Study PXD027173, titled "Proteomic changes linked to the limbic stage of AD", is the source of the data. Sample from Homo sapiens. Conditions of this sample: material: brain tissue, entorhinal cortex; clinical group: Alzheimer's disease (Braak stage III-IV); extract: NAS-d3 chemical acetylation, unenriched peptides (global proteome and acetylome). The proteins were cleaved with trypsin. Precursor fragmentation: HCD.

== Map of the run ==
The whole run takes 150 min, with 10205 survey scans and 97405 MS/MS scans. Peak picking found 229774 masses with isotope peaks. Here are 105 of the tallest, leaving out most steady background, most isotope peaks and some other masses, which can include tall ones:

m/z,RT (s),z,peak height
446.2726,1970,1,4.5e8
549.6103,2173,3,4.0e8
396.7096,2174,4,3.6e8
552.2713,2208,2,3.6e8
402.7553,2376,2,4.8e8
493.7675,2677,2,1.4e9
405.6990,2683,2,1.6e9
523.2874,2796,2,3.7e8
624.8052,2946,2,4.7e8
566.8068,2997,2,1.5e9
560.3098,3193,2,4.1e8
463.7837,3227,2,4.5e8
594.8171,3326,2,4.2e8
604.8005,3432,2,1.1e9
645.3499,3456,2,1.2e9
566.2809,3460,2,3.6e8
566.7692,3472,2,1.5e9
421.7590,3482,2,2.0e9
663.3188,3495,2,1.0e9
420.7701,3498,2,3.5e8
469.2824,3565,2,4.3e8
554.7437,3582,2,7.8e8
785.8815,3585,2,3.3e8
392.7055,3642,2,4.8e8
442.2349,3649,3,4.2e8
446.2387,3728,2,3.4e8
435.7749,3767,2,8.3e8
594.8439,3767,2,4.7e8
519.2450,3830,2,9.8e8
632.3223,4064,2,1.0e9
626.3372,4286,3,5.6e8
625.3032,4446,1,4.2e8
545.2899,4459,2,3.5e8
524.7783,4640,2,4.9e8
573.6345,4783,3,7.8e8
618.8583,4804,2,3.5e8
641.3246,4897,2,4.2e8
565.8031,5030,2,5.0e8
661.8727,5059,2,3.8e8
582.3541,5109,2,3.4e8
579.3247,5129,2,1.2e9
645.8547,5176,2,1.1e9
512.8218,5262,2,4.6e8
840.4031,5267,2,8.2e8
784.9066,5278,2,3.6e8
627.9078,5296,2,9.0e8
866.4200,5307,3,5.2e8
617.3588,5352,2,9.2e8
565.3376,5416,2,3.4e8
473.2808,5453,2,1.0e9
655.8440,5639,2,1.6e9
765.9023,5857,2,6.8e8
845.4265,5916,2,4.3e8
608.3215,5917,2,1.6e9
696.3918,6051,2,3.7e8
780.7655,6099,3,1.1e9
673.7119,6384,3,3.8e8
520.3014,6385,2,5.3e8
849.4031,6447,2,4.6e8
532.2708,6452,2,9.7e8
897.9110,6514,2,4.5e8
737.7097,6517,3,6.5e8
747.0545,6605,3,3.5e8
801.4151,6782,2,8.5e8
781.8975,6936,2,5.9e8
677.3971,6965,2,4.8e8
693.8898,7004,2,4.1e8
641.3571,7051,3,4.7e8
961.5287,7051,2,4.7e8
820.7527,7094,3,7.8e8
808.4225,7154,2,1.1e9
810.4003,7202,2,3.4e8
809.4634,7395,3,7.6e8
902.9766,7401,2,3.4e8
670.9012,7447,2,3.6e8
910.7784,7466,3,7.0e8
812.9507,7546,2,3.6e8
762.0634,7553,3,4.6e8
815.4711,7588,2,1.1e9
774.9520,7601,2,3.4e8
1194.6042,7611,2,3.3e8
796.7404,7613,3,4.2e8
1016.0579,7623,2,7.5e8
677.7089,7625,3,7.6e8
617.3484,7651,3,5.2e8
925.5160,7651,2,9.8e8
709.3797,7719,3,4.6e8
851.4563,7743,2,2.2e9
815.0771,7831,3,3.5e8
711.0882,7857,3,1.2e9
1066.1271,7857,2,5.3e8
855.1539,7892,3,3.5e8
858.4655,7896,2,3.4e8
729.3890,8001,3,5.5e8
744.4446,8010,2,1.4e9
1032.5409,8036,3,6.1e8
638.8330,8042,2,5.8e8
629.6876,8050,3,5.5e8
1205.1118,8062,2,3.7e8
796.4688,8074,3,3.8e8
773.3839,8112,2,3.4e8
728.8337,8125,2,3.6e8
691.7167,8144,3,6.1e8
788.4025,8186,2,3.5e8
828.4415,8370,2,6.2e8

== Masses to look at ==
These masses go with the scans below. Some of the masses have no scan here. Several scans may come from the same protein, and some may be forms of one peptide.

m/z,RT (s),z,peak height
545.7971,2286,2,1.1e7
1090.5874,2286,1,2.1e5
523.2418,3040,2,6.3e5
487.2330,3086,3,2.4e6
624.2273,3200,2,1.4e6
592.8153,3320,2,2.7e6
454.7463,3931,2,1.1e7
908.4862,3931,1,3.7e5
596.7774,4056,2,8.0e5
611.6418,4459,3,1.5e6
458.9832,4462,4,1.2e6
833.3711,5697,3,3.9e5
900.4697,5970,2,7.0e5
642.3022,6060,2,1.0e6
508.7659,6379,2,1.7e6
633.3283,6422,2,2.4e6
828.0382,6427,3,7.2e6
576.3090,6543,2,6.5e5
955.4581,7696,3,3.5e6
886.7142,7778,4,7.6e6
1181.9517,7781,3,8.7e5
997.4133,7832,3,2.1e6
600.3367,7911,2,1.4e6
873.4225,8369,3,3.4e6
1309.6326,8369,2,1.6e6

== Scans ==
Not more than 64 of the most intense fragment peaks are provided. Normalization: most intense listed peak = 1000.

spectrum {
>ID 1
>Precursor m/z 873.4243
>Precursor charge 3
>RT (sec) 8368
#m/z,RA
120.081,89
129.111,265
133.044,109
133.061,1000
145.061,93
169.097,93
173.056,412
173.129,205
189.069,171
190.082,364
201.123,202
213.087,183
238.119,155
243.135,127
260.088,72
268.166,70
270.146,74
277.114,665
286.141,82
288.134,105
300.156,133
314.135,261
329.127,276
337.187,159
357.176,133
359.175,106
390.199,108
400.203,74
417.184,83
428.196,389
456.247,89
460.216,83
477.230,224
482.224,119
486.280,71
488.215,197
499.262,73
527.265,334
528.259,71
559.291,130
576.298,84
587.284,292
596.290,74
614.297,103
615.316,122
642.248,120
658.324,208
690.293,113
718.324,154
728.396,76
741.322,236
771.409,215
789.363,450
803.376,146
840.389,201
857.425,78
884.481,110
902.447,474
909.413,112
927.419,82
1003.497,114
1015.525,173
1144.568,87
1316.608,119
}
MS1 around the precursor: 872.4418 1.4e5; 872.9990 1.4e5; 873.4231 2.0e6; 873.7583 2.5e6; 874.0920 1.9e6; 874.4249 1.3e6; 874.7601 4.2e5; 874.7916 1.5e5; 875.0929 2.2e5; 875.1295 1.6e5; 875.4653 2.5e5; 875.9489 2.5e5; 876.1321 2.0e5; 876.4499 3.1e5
Proposed sequence: MGVEAVMALLEGTPDTPAC(+57.02)VVSLSGN - very strong
Protein: ATP-dependent 6-phosphofructokinase, muscle type (PFKM, P08237)
Assignments:
| m/z | ion |
|---|---|
| 133.061 | y1 |
| 277.114 | y3 |
| 902.447 | b9 |
| 789.363 | b8 |
| 173.056 | y2-NH3 |
| 428.196 | int(PAC(+57.02)V) |
| 190.082 | y2 |
| 527.265 | int(PAC(+57.02)VV) |
| 587.284 | b6 |
| 329.127 | int(PAC(+57.02)) |
| 314.135 | int(TPD) |
| 477.230 | y5 |
| 173.129 | int(SL-CO) |
| 201.123 | int(SL) |
| 488.215 | b5 |
| 213.087 | int(PD) |
| 1015.525 | b10 |
| 189.069 | b2 |
| 718.324 | b7 |
| 300.156 | int(VEA) |
| 357.176 | int(GVEA) |
| 559.291 | a6 |
| 243.135 | int(LE) |
| 1316.608 | y13 |
| 482.224 | int(PDTPA) |
| 1003.497 | y10 |
| 133.044 | Imm-C(cam) |
| 390.199 | y4 |
| 359.175 | int(C(+57.02)VV) |
| 288.134 | b3 |
| 614.297 | int(PAC(+57.02)VVS) |
| 169.097 | int(PA) |
| 145.061 | int(SG) |
| 1144.568 | b11 |
| 576.298 | y6 |
| 417.184 | b4 |
| 286.141 | int(GVE) |
| 270.146 | int(TPA) |
| 260.088 | y3-NH3 |

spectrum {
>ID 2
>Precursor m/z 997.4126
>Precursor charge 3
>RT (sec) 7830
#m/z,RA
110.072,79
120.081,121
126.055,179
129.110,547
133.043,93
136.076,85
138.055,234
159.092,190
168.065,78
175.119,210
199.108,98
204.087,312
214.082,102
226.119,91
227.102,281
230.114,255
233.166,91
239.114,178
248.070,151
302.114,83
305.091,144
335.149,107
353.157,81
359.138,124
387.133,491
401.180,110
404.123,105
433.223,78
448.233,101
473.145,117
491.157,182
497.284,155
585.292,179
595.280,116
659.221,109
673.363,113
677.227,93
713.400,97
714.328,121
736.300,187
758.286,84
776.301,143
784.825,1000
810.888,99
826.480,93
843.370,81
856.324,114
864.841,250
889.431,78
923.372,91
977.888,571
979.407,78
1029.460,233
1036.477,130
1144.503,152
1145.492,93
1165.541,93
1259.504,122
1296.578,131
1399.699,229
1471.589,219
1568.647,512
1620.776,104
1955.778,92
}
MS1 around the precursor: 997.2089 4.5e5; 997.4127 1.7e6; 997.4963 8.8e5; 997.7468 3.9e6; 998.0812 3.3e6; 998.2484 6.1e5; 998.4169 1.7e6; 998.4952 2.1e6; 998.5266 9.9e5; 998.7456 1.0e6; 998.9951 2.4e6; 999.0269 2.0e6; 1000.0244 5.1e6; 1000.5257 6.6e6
Proposed sequence: SC(+57.02)GADWVFIPEC(+57.02)PPDDDWEEHLC(+57.02)R - very strong
Protein: ATP-dependent 6-phosphofructokinase, muscle type (PFKM, P08237)
Assignments:
| m/z | ion |
|---|---|
| 784.825 | y12^2 |
| 977.888 | y15^2 |
| 1568.647 | y12 |
| 387.133 | int(PEC(+57.02)) |
| 227.102 | int(PE) |
| 864.841 | y13^2 |
| 1029.460 | y7 |
| 1471.589 | y11 |
| 175.119 | y1 |
| 159.092 | Imm-W |
| 736.300 | y11^2 |
| 491.157 | b5 |
| 585.292 | y4 |
| 248.070 | b2 |
| 305.091 | b3 |
| 776.301 | b7 |
| 1259.504 | y9 |
| 714.328 | y5 |
| 120.081 | Imm-F |
| 473.145 | b5-H2O |
| 856.324 | y13-NH3^2 |
| 401.180 | int(DWV) |
| 659.221 | b6-H2O |
| 335.149 | y2 |
| 404.123 | int(C(+57.02)GAD) |
| 448.233 | y3 |
| 199.108 | int(PE-CO) |
| 133.043 | Imm-C(cam) |
| 923.372 | b8 |
| 758.286 | b7-H2O |
| 302.114 | int(DW) |
| 843.370 | y6 |
| 110.072 | Imm-H |
| 433.223 | int(WVF) |

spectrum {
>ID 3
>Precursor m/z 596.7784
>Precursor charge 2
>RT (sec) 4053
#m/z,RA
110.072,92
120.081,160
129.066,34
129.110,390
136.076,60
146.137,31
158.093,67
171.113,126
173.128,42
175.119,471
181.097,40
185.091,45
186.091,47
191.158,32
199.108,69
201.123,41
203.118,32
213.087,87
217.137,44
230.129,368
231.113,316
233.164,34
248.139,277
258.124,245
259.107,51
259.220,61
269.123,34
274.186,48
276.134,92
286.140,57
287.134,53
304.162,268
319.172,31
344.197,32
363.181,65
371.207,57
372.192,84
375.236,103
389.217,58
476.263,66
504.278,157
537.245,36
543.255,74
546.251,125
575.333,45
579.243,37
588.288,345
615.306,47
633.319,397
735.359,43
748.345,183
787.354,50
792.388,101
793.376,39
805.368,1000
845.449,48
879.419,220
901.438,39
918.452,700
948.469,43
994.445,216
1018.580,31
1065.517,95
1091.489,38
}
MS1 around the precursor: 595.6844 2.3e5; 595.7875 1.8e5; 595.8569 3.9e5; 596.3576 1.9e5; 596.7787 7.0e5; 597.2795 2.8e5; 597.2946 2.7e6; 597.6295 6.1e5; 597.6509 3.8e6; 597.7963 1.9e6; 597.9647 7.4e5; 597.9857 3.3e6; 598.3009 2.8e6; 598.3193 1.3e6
Proposed sequence: TPDSGC(+57.02)VLGMR - very strong
Protein: ATP-dependent 6-phosphofructokinase, muscle type (PFKM, P08237)
Assignments:
| m/z | ion |
|---|---|
| 175.119 | y1 |
| 879.419 | y8 |
| 994.445 | y9 |
| 171.113 | a2 |
| 546.251 | y10^2 |
| 792.388 | y7 |
| 199.108 | b2 |
| 158.093 | y1-NH3 |
| 476.263 | y4 |
| 363.181 | y3 |
| 286.140 | a3 |
| 575.333 | y5 |
| 735.359 | y6 |
| 181.097 | b2-H2O |
| 1091.489 | y10 |
| 537.245 | y10-H2O^2 |

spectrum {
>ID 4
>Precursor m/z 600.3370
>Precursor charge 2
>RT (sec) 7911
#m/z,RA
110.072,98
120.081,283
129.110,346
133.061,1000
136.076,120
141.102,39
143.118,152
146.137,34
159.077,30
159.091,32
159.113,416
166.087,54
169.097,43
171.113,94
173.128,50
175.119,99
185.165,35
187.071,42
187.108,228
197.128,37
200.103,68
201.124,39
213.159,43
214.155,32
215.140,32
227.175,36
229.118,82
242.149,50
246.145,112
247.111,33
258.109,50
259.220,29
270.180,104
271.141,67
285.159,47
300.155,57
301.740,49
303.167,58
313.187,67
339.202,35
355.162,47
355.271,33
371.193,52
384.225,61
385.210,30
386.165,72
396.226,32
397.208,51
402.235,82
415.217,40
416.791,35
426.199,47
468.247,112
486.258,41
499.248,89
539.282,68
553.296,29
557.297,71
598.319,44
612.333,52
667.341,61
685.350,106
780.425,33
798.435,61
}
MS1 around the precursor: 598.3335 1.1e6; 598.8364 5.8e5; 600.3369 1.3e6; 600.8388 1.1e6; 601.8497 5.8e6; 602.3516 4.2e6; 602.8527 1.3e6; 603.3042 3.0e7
Proposed sequence: SVLDAAQIVGLN - very strong
Protein: Heat shock protein 105 kDa (HSPH1, Q92598)
Assignments:
| m/z | ion |
|---|---|
| 133.061 | y1 |
| 159.113 | a2 |
| 187.108 | b2 |
| 143.118 | int(GL-CO) |
| 468.247 | b5-H2O |
| 246.145 | y2 |
| 685.350 | b7 |
| 270.180 | int(IVG) |
| 171.113 | int(GL) |
| 229.118 | y2-NH3 |
| 402.235 | y4 |
| 386.165 | int(DAAQ) |
| 557.297 | b6 |
| 200.103 | int(AQ) |
| 539.282 | b6-H2O |
| 313.187 | int(AQI) |
| 271.141 | int(AAQ) |
| 798.435 | b8 |
| 667.341 | b7-H2O |
| 384.225 | y4-H2O |
| 303.167 | y3 |
| 300.155 | int(LDA) |
| 371.193 | int(LDAA) |
| 397.208 | b4-H2O |
| 258.109 | int(DAA) |
| 242.149 | int(QI) |
| 169.097 | b2-H2O |
| 213.159 | int(VL) |
| 187.071 | int(DA) |
| 486.258 | b5 |
| 415.217 | b4 |
| 185.165 | int(VL-CO) |
| 780.425 | b8-H2O |
| 214.155 | int(QI-CO) |
| 385.210 | y4-NH3 |
| 159.077 | int(DA-CO) |

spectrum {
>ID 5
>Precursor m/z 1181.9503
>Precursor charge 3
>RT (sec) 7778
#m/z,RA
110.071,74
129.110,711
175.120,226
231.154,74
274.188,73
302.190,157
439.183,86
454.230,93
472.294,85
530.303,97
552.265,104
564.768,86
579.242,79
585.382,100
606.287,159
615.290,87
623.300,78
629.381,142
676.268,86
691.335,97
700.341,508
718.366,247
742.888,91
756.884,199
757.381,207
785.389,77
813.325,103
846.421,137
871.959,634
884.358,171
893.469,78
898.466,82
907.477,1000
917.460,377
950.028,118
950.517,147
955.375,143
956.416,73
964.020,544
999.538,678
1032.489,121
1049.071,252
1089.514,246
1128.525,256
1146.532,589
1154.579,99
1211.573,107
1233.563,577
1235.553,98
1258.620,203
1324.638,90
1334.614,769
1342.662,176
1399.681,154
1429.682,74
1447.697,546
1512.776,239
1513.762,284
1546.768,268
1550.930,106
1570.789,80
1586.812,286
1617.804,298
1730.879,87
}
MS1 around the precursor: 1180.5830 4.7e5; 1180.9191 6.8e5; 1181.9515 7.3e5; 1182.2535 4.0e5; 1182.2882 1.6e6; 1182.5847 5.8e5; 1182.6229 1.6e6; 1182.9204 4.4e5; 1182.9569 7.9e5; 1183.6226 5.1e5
Proposed sequence: MTHEEHHAAKTLGIGKAIAVLTSGGDAQGMNAAVR isolated at M+1 - strong
Protein: ATP-dependent 6-phosphofructokinase, muscle type (PFKM, P08237)
Assignments:
| m/z | ion |
|---|---|
| 1334.614 | y14 |
| 1146.532 | y12 |
| 1233.563 | y13 |
| 1447.697 | y15 |
| 917.460 | y9 |
| 1617.804 | y17 |
| 1546.768 | y16 |
| 1128.525 | y12-H2O |
| 718.366 | y7 |
| 1089.514 | y11 |
| 175.120 | y1 |
| 884.358 | b7-H2O |
| 955.375 | b8-H2O |
| 846.421 | y8 |
| 1032.489 | y10 |
| 530.303 | y5 |
| 1730.879 | y18 |
| 564.768 | y12-H2O^2 |
| 1429.682 | y15-H2O |
| 110.071 | Imm-H |
| 274.188 | y2 |

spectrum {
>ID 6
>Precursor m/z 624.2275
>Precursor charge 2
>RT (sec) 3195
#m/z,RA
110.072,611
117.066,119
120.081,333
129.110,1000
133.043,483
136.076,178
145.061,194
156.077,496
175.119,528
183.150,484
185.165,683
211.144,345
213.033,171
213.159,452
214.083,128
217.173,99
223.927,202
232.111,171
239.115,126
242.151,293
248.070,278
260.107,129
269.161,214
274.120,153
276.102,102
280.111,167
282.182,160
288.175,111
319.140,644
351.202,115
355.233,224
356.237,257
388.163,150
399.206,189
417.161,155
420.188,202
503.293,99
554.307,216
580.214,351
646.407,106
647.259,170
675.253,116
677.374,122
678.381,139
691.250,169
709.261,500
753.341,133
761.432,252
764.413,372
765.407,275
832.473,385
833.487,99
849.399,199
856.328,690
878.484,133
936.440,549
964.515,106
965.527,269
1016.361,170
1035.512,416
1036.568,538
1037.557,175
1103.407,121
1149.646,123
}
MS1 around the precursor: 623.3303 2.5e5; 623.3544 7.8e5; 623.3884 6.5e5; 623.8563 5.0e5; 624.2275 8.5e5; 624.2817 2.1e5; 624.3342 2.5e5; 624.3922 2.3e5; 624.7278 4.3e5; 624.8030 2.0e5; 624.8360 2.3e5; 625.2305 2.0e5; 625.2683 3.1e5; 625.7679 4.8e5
Proposed sequence: GSSC(+57.02)FEC(+57.02)THY - very strong
Protein: Catechol O-methyltransferase (COMT, P21964)
Assignments:
| m/z | ion |
|---|---|
| 856.328 | y6 |
| 319.140 | y2 |
| 110.072 | Imm-H |
| 709.261 | y5 |
| 133.043 | Imm-C(cam) |
| 580.214 | y4 |
| 120.081 | Imm-F |
| 420.188 | y3 |
| 145.061 | b2 |
| 136.076 | Imm-Y |
| 1016.361 | y7 |
| 691.250 | y5-H2O |
| 214.083 | b3-H2O |
| 117.066 | a2 |

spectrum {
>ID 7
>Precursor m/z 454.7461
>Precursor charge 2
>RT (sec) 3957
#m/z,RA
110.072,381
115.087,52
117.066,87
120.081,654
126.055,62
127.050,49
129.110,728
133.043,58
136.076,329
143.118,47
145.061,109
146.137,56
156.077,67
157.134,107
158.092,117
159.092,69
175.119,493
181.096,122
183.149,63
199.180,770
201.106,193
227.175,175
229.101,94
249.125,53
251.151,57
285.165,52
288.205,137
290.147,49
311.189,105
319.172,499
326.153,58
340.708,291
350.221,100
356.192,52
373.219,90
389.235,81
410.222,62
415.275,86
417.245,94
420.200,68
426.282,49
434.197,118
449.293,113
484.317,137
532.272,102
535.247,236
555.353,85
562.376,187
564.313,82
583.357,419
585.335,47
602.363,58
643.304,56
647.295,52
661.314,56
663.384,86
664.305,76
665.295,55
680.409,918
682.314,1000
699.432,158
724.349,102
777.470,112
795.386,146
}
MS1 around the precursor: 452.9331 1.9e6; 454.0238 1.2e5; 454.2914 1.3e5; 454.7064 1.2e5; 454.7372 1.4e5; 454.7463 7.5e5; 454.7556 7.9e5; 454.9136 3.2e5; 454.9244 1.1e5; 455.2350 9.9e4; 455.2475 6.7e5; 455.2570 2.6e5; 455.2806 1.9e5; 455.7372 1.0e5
Proposed sequence: LIFTDGSR - strong
Protein: Phosphoglucomutase-1 (PGM1, P36871)
Assignments:
| m/z | ion |
|---|---|
| 682.314 | y6 |
| 199.180 | a2 |
| 120.081 | Imm-F |
| 319.172 | y3 |
| 175.119 | y1 |
| 535.247 | y5 |
| 227.175 | b2 |
| 434.197 | y4 |
| 158.092 | y1-NH3 |
| 664.305 | y6-H2O |
| 665.295 | y6-NH3 |

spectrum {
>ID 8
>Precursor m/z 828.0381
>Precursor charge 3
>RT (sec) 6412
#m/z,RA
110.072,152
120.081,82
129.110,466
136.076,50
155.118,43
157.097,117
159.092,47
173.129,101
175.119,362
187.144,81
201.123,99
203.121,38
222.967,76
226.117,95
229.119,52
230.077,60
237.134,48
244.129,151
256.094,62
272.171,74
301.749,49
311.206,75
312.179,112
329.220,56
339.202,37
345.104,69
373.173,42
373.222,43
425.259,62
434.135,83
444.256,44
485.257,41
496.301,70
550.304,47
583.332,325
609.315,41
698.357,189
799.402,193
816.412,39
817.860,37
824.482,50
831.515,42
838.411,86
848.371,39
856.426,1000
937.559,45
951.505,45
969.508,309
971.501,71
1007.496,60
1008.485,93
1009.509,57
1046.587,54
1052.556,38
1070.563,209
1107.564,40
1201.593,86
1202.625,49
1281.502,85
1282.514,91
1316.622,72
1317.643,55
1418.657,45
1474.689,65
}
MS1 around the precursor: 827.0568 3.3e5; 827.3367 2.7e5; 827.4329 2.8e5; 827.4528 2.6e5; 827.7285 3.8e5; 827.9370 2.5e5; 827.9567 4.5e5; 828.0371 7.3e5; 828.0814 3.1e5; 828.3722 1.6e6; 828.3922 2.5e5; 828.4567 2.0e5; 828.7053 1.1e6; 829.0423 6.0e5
Proposed sequence: VGSIDNDFC(+57.02)GTDMTIGTDSALHR - very strong
Protein: ATP-dependent 6-phosphofructokinase, muscle type (PFKM, P08237) (or a close relative)
Assignments:
| m/z | ion |
|---|---|
| 856.426 | y8 |
| 175.119 | y1 |
| 583.332 | y5 |
| 969.508 | y9 |
| 1070.563 | y10 |
| 799.402 | y7 |
| 698.357 | y6 |
| 110.072 | Imm-H |
| 244.129 | b3 |
| 157.097 | b2 |
| 312.179 | y2 |
| 173.129 | int(SI-CO) |
| 201.123 | int(SI) |
| 226.117 | b3-H2O |
| 1282.514 | b12+i |
| 838.411 | y8-H2O |
| 1201.593 | y11 |
| 1281.502 | b12 |
| 434.135 | int(C(+57.02)GTD) |
| 120.081 | Imm-F |
| 1316.622 | y12 |
| 496.301 | y4 |
| 345.104 | int(DND) |
| 1474.689 | y14 |
| 425.259 | y3 |
| 230.077 | int(DN) |
| 229.119 | int(ID) |
| 951.505 | y9-H2O |
| 373.173 | int(GSID) |
| 485.257 | y9^2 |
| 848.371 | b8 |
| 1052.556 | y10-H2O |
| 817.860 | y15^2 |
| 339.202 | b4-H2O |

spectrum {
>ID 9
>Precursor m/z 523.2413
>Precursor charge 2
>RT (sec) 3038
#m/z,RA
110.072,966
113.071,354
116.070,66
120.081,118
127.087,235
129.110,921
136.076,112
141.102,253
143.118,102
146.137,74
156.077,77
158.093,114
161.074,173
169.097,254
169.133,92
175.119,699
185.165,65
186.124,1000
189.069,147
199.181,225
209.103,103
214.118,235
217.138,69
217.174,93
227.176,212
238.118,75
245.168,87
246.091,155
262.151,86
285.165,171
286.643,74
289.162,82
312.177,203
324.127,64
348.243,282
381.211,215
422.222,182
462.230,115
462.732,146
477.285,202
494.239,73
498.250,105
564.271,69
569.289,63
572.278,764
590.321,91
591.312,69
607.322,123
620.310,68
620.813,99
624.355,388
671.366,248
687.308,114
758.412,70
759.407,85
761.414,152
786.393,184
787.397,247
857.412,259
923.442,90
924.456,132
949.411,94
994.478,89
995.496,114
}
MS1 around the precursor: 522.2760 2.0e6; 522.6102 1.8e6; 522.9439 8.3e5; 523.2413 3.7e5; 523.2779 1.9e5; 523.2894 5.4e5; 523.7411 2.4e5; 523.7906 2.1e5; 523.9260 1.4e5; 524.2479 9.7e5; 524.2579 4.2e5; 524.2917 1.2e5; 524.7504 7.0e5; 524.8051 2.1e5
Proposed sequence: GMGLDPQGDR - moderate
Protein: DENN domain-containing protein 11 (DENND11, A4D1U4), if the peptide is right
Assignments:
| m/z | ion |
|---|---|
| 572.278 | y5 |
| 175.119 | y1 |
| 857.412 | y8 |
| 161.074 | a2 |
| 246.091 | b3 |
| 189.069 | b2 |
| 687.308 | y6 |
| 158.093 | y1-NH3 |
| 286.643 | y5^2 |

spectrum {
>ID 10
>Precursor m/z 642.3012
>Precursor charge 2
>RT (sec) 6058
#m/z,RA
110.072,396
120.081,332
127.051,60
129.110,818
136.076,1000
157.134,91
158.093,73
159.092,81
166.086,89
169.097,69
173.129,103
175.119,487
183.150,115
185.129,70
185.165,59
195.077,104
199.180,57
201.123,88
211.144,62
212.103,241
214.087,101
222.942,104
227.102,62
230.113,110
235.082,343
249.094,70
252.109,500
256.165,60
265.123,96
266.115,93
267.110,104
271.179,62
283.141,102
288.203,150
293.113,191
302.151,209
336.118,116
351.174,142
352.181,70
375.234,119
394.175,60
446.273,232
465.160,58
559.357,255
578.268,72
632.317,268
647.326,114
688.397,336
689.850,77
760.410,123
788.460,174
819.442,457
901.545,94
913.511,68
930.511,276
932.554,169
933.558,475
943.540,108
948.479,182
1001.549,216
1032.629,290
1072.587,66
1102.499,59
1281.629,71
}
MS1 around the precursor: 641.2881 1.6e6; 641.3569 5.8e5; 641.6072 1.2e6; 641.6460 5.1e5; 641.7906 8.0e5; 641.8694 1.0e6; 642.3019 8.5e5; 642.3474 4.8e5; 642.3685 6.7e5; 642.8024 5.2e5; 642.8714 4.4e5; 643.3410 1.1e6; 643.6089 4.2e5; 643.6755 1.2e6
Proposed sequence: GDYEMEIASLR - very strong
Protein: Coiled-coil domain-containing protein 136 (CCDC136, Q96JN2)
Assignments:
| m/z | ion |
|---|---|
| 136.076 | Imm-Y |
| 175.119 | y1 |
| 819.442 | y7 |
| 688.397 | y6 |
| 559.357 | y5 |
| 446.273 | y4 |
| 948.479 | y8 |
| 288.203 | y2 |
| 375.234 | y3 |
| 336.118 | b3 |
| 158.093 | y1-NH3 |
| 271.179 | y2-NH3 |
| 465.160 | b4 |

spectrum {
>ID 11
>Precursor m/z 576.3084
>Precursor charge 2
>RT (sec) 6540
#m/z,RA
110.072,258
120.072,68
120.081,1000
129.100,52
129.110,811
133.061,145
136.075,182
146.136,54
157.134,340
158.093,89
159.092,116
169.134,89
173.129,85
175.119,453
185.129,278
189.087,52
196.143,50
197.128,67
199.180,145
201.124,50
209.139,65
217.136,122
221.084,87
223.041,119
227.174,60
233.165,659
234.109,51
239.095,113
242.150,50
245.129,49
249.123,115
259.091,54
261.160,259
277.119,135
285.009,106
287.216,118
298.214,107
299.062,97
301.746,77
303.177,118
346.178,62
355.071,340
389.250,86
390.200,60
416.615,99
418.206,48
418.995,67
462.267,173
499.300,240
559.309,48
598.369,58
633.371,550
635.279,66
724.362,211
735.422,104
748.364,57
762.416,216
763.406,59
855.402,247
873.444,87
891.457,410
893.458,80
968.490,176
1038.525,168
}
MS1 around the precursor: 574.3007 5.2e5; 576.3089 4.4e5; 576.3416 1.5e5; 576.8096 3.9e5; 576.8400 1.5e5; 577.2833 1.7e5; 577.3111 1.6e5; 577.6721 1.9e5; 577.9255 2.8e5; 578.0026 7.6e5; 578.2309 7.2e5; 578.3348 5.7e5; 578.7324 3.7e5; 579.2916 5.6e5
Proposed sequence: IFEEPFTIR - very strong
Protein: ATP-dependent 6-phosphofructokinase, muscle type (PFKM, P08237)
Assignments:
| m/z | ion |
|---|---|
| 120.081 | Imm-F |
| 233.165 | a2 |
| 633.371 | y5 |
| 175.119 | y1 |
| 891.457 | y7 |
| 261.160 | b2 |
| 762.416 | y6 |
| 1038.525 | y8 |
| 158.093 | y1-NH3 |
| 873.444 | y7-H2O |
| 389.250 | y3 |
| 346.178 | int(PFT) |
| 390.200 | b3 |

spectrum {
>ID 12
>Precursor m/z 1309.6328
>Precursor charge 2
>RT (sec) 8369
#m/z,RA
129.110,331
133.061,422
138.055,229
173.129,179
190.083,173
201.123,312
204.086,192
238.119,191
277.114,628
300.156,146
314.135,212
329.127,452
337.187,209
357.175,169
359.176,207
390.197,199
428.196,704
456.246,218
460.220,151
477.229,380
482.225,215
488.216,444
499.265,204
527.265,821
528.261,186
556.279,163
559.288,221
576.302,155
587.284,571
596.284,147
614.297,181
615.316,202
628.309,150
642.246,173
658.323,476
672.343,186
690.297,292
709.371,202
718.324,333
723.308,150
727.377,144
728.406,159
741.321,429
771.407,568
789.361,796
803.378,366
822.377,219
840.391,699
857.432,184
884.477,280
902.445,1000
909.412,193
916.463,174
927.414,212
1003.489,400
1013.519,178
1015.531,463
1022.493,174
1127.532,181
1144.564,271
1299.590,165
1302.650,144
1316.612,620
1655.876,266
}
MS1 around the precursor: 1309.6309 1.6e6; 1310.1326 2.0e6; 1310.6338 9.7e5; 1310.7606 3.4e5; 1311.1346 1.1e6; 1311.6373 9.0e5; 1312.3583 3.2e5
The same neutral mass as scan 1, in a different charge state and at about the same time. Shared peaks include that scan's y1, y2, y3, y4, y5, y6, y10 and y13.
Proposed sequence: MGVEAVMALLEGTPDTPAC(+57.02)VVSLSGN - very strong
Protein: ATP-dependent 6-phosphofructokinase, muscle type (PFKM, P08237)
Assignments:
| m/z | ion |
|---|---|
| 902.445 | b9 |
| 527.265 | int(PAC(+57.02)VV) |
| 789.361 | b8 |
| 428.196 | int(PAC(+57.02)V) |
| 277.114 | y3 |
| 1316.612 | y13 |
| 587.284 | b6 |
| 1015.531 | b10 |
| 329.127 | int(PAC(+57.02)) |
| 488.216 | b5 |
| 133.061 | y1 |
| 1003.489 | y10 |
| 477.229 | y5 |
| 718.324 | b7 |
| 1144.564 | b11 |
| 559.288 | a6 |
| 482.225 | int(PDTPA) |
| 314.135 | int(TPD) |
| 359.176 | int(C(+57.02)VV) |
| 390.197 | y4 |
| 614.297 | int(PAC(+57.02)VVS) |
| 190.083 | y2 |
| 357.175 | int(GVEA) |
| 1299.590 | y13-NH3 |
| 576.302 | y6 |
| 460.220 | a5 |
| 300.156 | int(VEA) |
| 1302.650 | b13 |

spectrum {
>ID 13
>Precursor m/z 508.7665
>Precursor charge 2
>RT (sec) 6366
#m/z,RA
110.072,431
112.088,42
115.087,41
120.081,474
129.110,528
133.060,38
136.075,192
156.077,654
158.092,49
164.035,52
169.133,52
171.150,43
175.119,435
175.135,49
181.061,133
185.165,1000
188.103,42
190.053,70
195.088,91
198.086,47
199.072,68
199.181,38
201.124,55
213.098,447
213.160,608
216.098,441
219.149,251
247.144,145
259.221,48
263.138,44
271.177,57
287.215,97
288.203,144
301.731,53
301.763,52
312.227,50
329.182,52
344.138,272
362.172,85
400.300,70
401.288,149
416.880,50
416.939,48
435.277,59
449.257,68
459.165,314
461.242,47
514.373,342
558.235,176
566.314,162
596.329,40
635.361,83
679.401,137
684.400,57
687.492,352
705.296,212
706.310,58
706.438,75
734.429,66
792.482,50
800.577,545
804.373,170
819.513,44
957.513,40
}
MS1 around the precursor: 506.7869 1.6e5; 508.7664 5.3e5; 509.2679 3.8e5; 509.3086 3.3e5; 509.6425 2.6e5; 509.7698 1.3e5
Proposed sequence: IVVFVDMGH - very strong
Protein: Heat shock protein 105 kDa (HSPH1, Q92598)
Assignments:
| m/z | ion |
|---|---|
| 185.165 | a2 |
| 156.077 | y1 |
| 213.160 | b2 |
| 120.081 | Imm-F |
| 213.098 | y2 |
| 110.072 | Imm-H |
| 459.165 | y4 |
| 344.138 | y3 |
| 219.149 | int(VF-CO) |
| 705.296 | y6 |
| 558.235 | y5 |
| 804.373 | y7 |
| 247.144 | int(VF) |
| 195.088 | y2-H2O |
| 362.172 | int(FVD) |
| 312.227 | b3 |
| 461.242 | int(VFVD) |

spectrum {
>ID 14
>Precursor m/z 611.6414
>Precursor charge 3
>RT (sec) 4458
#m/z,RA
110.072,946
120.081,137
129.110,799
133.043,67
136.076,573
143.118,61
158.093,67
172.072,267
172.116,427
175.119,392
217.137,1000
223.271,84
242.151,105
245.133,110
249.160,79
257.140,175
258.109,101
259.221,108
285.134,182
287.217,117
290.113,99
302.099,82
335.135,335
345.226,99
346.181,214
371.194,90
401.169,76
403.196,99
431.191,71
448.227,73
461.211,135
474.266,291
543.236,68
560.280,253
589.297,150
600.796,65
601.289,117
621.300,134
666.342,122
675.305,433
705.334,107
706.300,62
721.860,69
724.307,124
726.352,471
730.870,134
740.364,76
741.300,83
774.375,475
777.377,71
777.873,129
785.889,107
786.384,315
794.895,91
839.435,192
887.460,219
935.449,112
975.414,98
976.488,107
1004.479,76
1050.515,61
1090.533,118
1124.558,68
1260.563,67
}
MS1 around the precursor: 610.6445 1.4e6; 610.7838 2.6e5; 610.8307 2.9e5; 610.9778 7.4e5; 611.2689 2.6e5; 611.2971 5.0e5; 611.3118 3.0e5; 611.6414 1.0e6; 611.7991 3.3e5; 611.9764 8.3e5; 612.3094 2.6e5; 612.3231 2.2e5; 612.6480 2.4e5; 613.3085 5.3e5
Proposed sequence: MIQELQNHIHDEGLR - very strong
Protein: Cullin-2 (CUL2, Q13617)
Assignments:
| m/z | ion |
|---|---|
| 217.137 | a2 |
| 110.072 | Imm-H |
| 726.352 | y6 |
| 175.119 | y1 |
| 786.384 | y13-NH3^2 |
| 474.266 | y4 |
| 839.435 | y7 |
| 589.297 | y5 |
| 730.870 | y12^2 |
| 666.342 | y11^2 |
| 1090.533 | y9 |
| 601.289 | y10-NH3^2 |
| 245.133 | b2 |
| 785.889 | y13-H2O^2 |
| 976.488 | y8 |
| 242.151 | int(IQ) |
| 258.109 | int(QE) |
| 345.226 | y3 |
| 794.895 | y13^2 |
| 371.194 | int(IQE) |
| 302.099 | int(DEG) |
| 721.860 | y12-H2O^2 |
| 158.093 | y1-NH3 |
| 600.796 | y10-H2O^2 |

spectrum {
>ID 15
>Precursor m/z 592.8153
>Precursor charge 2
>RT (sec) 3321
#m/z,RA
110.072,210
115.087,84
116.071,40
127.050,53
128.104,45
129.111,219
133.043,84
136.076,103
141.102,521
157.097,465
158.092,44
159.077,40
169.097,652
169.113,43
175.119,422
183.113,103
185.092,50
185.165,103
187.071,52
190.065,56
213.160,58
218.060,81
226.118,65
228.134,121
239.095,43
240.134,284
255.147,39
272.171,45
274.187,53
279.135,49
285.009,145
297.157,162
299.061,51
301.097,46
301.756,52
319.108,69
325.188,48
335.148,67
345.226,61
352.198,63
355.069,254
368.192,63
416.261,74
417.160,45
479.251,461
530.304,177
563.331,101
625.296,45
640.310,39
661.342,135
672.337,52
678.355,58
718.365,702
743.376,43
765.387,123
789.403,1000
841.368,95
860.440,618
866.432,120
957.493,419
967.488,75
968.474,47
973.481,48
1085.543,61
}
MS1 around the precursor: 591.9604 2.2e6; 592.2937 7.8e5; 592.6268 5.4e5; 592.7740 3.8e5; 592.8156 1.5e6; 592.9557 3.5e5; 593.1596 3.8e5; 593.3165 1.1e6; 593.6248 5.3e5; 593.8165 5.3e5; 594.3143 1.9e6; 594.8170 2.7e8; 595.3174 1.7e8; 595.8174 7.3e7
Proposed sequence: VGAPAAGMNAAVR - very strong
Protein: ATP-dependent 6-phosphofructokinase, muscle type (PFKM, P08237) (or a close relative)
Assignments:
| m/z | ion |
|---|---|
| 789.403 | y8 |
| 718.365 | y7 |
| 169.097 | int(AP) |
| 860.440 | y9 |
| 141.102 | int(AP-CO) |
| 157.097 | b2 |
| 479.251 | y10^2 |
| 175.119 | y1 |
| 957.493 | y10 |
| 240.134 | int(APA) |
| 530.304 | y5 |
| 297.157 | int(GAPA) |
| 661.342 | y6 |
| 228.134 | b3 |
| 416.261 | y4 |
| 226.118 | int(GAP) |
| 1085.543 | y12 |
| 345.226 | y3 |
| 274.187 | y2 |
| 325.188 | b4 |
| 158.092 | y1-NH3 |

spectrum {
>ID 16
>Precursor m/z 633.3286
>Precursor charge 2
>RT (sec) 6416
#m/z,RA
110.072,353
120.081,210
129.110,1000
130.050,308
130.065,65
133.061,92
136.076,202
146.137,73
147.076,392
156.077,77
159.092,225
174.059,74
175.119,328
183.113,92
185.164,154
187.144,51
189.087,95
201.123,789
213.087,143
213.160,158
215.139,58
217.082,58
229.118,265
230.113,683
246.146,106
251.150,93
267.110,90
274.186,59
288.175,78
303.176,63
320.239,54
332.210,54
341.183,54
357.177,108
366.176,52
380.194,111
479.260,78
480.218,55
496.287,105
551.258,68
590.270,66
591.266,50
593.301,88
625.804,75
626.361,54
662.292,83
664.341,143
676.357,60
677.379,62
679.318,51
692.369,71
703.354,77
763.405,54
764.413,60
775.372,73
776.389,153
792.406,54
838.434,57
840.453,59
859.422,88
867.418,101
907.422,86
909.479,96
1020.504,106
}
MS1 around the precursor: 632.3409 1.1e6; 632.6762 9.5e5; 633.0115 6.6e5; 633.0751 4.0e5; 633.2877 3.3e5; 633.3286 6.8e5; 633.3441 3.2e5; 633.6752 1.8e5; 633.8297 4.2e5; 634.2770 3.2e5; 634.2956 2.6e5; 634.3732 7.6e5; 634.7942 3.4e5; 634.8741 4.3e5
Proposed sequence: DLQANVEHLVQ - very strong
Protein: ATP-dependent 6-phosphofructokinase, muscle type (PFKM, P08237)
Assignments:
| m/z | ion |
|---|---|
| 201.123 | a2 |
| 147.076 | y1 |
| 110.072 | Imm-H |
| 130.050 | y1-NH3 |
| 229.118 | b2 |
| 380.194 | int(EHL) |
| 357.177 | b3 |
| 1020.504 | b9 |
| 246.146 | y2 |
| 496.287 | y4 |
| 909.479 | y8 |
| 907.422 | b8 |
| 479.260 | y4-NH3 |
| 838.434 | y7 |
| 480.218 | int(NVEH) |
| 366.176 | int(VEH) |

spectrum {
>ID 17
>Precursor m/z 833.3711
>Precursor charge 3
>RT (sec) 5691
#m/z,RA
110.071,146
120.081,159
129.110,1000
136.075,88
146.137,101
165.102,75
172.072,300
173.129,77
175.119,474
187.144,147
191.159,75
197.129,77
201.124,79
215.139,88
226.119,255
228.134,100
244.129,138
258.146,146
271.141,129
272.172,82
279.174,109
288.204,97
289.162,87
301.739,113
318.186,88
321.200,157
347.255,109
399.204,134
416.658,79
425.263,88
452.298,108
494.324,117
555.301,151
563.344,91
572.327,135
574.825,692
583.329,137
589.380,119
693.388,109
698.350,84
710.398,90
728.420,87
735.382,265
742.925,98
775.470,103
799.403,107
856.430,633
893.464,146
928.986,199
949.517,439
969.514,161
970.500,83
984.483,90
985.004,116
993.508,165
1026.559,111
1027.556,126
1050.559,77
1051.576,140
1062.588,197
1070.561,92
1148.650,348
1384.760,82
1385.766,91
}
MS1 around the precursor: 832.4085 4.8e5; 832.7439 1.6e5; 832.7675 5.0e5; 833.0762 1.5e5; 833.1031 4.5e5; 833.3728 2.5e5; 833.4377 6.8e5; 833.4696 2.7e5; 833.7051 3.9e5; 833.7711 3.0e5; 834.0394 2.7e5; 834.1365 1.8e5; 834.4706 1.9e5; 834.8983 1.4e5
Compared with scan 8, the neutral mass is about 16.00 Da heavier. The peaks in common include scan 8's y1, y3, y5, y6, y7, y8, y9 and y10.
Proposed sequence: VGSIDNDFC(+57.02)GTDM(+15.99)TIGTDSALHR - strong
Protein: ATP-dependent 6-phosphofructokinase, muscle type (PFKM, P08237) (or a close relative)
Assignments:
| m/z | ion |
|---|---|
| 856.430 | y8 |
| 175.119 | y1 |
| 226.119 | b3-H2O |
| 969.514 | y9 |
| 120.081 | Imm-F |
| 110.071 | Imm-H |
| 258.146 | int(GSI) |
| 244.129 | b3 |
| 583.329 | y5 |
| 799.403 | y7 |
| 1070.561 | y10 |
| 425.263 | y3 |
| 698.350 | y6 |

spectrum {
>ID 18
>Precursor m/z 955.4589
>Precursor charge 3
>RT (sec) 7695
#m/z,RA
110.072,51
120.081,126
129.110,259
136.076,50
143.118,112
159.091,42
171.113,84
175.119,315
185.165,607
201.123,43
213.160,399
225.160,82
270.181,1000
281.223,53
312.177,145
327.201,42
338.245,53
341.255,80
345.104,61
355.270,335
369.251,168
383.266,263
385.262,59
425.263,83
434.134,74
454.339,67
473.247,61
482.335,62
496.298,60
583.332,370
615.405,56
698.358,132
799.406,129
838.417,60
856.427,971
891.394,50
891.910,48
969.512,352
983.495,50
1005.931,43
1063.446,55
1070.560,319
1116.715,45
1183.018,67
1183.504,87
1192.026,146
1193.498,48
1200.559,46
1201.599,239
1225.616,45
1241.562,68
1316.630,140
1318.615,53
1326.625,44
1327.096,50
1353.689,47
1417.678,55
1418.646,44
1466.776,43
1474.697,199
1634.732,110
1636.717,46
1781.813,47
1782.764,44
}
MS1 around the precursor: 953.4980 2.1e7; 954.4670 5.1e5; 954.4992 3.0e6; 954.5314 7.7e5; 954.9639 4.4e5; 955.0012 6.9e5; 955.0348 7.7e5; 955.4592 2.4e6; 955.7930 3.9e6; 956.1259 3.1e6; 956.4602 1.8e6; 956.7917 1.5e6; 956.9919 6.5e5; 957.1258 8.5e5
Relative to scan 8, the neutral mass is about 382.26 Da heavier. Recurring here: that scan's y6, y7, y8, y9, y10, y11, y12 and y14.
Proposed sequence: IVGLVGSIDNDFC(+57.02)GTDMTIGTDSALHR - very strong
Protein: ATP-dependent 6-phosphofructokinase, muscle type (PFKM, P08237)
Assignments:
| m/z | ion |
|---|---|
| 270.181 | b3 |
| 856.427 | y8 |
| 185.165 | a2 |
| 213.160 | b2 |
| 583.332 | y5 |
| 969.512 | y9 |
| 355.270 | a4 |
| 1070.560 | y10 |
| 175.119 | y1 |
| 383.266 | b4 |
| 1201.599 | y11 |
| 1474.697 | y14 |
| 369.251 | int(VGLV) |
| 1192.026 | y22^2 |
| 312.177 | y2 |
| 1316.630 | y12 |
| 698.358 | y6 |
| 799.406 | y7 |
| 120.081 | Imm-F |
| 143.118 | int(GL-CO) |
| 1634.732 | y15 |
| 1183.504 | y22-NH3^2 |
| 171.113 | int(GL) |
| 425.263 | y3 |
| 434.134 | int(C(+57.02)GTD) |
| 1241.562 | y23^2 |
| 454.339 | a5 |
| 1183.018 | y22-H2O^2 |
| 482.335 | b5 |
| 345.104 | int(DND) |
| 838.417 | y8-H2O |
| 496.298 | y4 |
| 1063.446 | y19^2 |
| 1417.678 | y13 |
| 110.072 | Imm-H |
| 891.394 | y16^2 |
| 201.123 | int(SI) |
| 1005.931 | y18^2 |
| 327.201 | int(GLVG) |

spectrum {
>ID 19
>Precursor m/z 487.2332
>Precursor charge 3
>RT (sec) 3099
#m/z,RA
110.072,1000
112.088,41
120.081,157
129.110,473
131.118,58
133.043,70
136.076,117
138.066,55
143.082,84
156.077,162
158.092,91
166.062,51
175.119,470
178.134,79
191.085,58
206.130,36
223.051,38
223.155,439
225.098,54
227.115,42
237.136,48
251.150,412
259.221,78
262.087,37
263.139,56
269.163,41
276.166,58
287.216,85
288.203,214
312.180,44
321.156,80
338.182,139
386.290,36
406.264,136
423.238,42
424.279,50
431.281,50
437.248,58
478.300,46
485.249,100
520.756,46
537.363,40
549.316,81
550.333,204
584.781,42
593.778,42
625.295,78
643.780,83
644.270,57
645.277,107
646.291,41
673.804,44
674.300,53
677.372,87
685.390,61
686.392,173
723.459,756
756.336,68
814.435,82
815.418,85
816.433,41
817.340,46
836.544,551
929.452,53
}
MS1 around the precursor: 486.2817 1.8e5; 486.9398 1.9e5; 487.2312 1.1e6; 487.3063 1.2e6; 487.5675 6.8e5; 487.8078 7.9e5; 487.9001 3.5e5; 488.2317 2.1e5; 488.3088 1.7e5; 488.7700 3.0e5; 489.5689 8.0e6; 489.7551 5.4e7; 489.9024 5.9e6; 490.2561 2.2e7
Proposed sequence: IC(+57.02)EQDHQNFLR - strong
Protein: Heat shock protein 105 kDa (HSPH1, Q92598)
Assignments:
| m/z | ion |
|---|---|
| 110.072 | Imm-H |
| 175.119 | y1 |
| 288.203 | y2 |
| 120.081 | Imm-F |
| 158.092 | y1-NH3 |
| 677.372 | y5 |
| 814.435 | y6 |
| 549.316 | y4 |
| 133.043 | Imm-C(cam) |
| 929.452 | y7 |
| 674.300 | y10^2+i |
| 520.756 | y8-NH3^2 |
| 673.804 | y10^2 |
| 584.781 | y9-H2O^2 |
| 593.778 | y9^2 |
| 112.088 | Imm-R-NH3 |

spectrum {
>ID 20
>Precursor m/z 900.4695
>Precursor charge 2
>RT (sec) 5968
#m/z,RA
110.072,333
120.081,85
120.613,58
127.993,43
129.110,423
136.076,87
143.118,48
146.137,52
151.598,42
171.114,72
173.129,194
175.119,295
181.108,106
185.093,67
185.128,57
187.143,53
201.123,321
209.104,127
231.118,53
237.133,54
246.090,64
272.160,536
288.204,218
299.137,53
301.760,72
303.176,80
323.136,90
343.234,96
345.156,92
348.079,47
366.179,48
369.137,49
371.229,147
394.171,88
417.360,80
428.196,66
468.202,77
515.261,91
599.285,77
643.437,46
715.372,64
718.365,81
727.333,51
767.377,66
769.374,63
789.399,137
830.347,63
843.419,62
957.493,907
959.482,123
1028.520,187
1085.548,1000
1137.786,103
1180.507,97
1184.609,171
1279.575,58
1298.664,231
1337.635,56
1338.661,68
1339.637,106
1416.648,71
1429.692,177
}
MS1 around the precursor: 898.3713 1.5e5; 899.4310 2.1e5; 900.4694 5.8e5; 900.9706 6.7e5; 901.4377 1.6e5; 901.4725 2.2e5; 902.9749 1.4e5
Compared with scan 15, the neutral mass is about 615.31 Da heavier. The peaks in common include that scan's y1, y7, y8, y10 and y12.
Proposed sequence: TVAVMNVGAPAAGMNAAVR - very strong
Protein: ATP-dependent 6-phosphofructokinase, muscle type (PFKM, P08237)
Assignments:
| m/z | ion |
|---|---|
| 1085.548 | y12 |
| 957.493 | y10 |
| 272.160 | b3 |
| 201.123 | b2 |
| 175.119 | y1 |
| 1298.664 | y14 |
| 173.129 | a2 |
| 1028.520 | y11 |
| 1429.692 | y15 |
| 1184.609 | y13 |
| 371.229 | b4 |
| 789.399 | y8 |
| 343.234 | a4 |
| 345.156 | int(VMN) |
| 718.365 | y7 |
| 599.285 | b6-NH3 |
| 171.114 | int(VA) |
| 428.196 | int(PAAGM) |
| 246.090 | int(MN) |
| 715.372 | b7 |
| 843.419 | y9-NH3 |
| 231.118 | int(VM) |
| 143.118 | int(VA-CO) |

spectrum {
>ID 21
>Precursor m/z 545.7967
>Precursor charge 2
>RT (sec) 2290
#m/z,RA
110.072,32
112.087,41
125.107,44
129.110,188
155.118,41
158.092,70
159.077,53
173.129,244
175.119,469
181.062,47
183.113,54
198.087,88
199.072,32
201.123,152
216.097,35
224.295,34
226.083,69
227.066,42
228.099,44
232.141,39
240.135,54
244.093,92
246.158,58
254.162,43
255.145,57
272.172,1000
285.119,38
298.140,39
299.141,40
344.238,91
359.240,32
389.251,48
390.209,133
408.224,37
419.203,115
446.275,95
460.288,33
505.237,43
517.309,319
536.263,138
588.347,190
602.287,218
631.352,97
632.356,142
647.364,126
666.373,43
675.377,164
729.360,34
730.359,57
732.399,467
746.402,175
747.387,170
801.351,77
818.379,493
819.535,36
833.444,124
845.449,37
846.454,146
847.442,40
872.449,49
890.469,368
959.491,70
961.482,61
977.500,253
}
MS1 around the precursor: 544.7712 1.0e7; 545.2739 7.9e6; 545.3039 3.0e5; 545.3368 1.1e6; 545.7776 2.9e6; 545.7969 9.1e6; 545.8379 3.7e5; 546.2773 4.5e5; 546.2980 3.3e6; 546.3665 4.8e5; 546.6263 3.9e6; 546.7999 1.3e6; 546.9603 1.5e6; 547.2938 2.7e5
Proposed sequence: LSGTGSAGATIR - very strong
Protein: Phosphoglucomutase-1 (PGM1, P36871)
Assignments:
| m/z | ion |
|---|---|
| 175.119 | y1 |
| 732.399 | y8 |
| 890.469 | y10 |
| 517.309 | y5 |
| 977.500 | y11 |
| 173.129 | a2 |
| 588.347 | y6 |
| 675.377 | y7 |
| 201.123 | b2 |
| 833.444 | y9 |
| 198.087 | int(GTG-H2O) |
| 158.092 | y1-NH3 |
| 959.491 | y11-H2O |
| 240.135 | b3-H2O |
| 183.113 | b2-H2O |
| 389.251 | y3 |
| 112.087 | Imm-R-NH3 |
| 408.224 | y9-H2O^2 |
| 216.097 | int(GTG) |
| 460.288 | y4 |
Probably co-isolated: QDVDNASLAR (2+, m/z 544.77): b2 244.093, y2 246.158, y3 359.240, y4 446.275, y6 631.352, y8 845.449

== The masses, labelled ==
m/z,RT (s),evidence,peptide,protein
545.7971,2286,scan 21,LSGTGSAGATIR,PGM1
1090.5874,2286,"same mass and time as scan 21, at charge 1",LSGTGSAGATIR,PGM1
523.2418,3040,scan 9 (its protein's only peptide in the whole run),GMGLDPQGDR (uncertain),"DENND11, if the peptide is right (rests on one peptide)"
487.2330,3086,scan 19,IC(+57.02)EQDHQNFLR,HSPH1
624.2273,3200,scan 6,GSSC(+57.02)FEC(+57.02)THY,COMT
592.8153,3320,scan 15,VGAPAAGMNAAVR,PFKM (or a close relative)
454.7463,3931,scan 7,LIFTDGSR,PGM1
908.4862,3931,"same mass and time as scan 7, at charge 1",LIFTDGSR,PGM1
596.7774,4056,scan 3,TPDSGC(+57.02)VLGMR,PFKM
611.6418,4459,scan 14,MIQELQNHIHDEGLR,CUL2
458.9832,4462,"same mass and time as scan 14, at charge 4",MIQELQNHIHDEGLR,CUL2
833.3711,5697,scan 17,VGSIDNDFC(+57.02)GTDM(+15.99)TIGTDSALHR,PFKM (or a close relative)
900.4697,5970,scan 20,TVAVMNVGAPAAGMNAAVR,PFKM
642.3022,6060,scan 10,GDYEMEIASLR,CCDC136
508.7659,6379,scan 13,IVVFVDMGH,HSPH1
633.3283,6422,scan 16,DLQANVEHLVQ,PFKM
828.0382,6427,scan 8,VGSIDNDFC(+57.02)GTDMTIGTDSALHR,PFKM (or a close relative)
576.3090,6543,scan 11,IFEEPFTIR,PFKM
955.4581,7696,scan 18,IVGLVGSIDNDFC(+57.02)GTDMTIGTDSALHR,PFKM
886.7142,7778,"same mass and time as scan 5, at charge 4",MTHEEHHAAKTLGIGKAIAVLTSGGDAQGMNAAVR isolated at M+1,PFKM
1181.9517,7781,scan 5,MTHEEHHAAKTLGIGKAIAVLTSGGDAQGMNAAVR isolated at M+1,PFKM
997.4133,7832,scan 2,SC(+57.02)GADWVFIPEC(+57.02)PPDDDWEEHLC(+57.02)R,PFKM
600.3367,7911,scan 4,SVLDAAQIVGLN,HSPH1
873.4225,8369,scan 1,MGVEAVMALLEGTPDTPAC(+57.02)VVSLSGN,PFKM
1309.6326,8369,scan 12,MGVEAVMALLEGTPDTPAC(+57.02)VVSLSGN,PFKM

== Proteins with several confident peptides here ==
- Scans 1, 2, 3, 5, 8, 11, 12, 15, 16, 17, 18 and 20: 10 peptides of ATP-dependent 6-phosphofructokinase, muscle type (PFKM, P08237). These scans cover residues 1-35, 158-184, 222-245, 316-341, 402-420, 595-614 and 704-714 of its 780 residues. 2 of the peptides could also come from a close relative.
- Scans 4, 13 and 19: 3 peptides of Heat shock protein 105 kDa (HSPH1, Q92598). These scans cover residues 155-166, 197-205 and 657-667 of its 858 residues.
- Scans 7 and 21: 2 peptides of Phosphoglucomutase-1 (PGM1, P36871). These scans cover residues 492-499 and 504-515 of its 562 residues.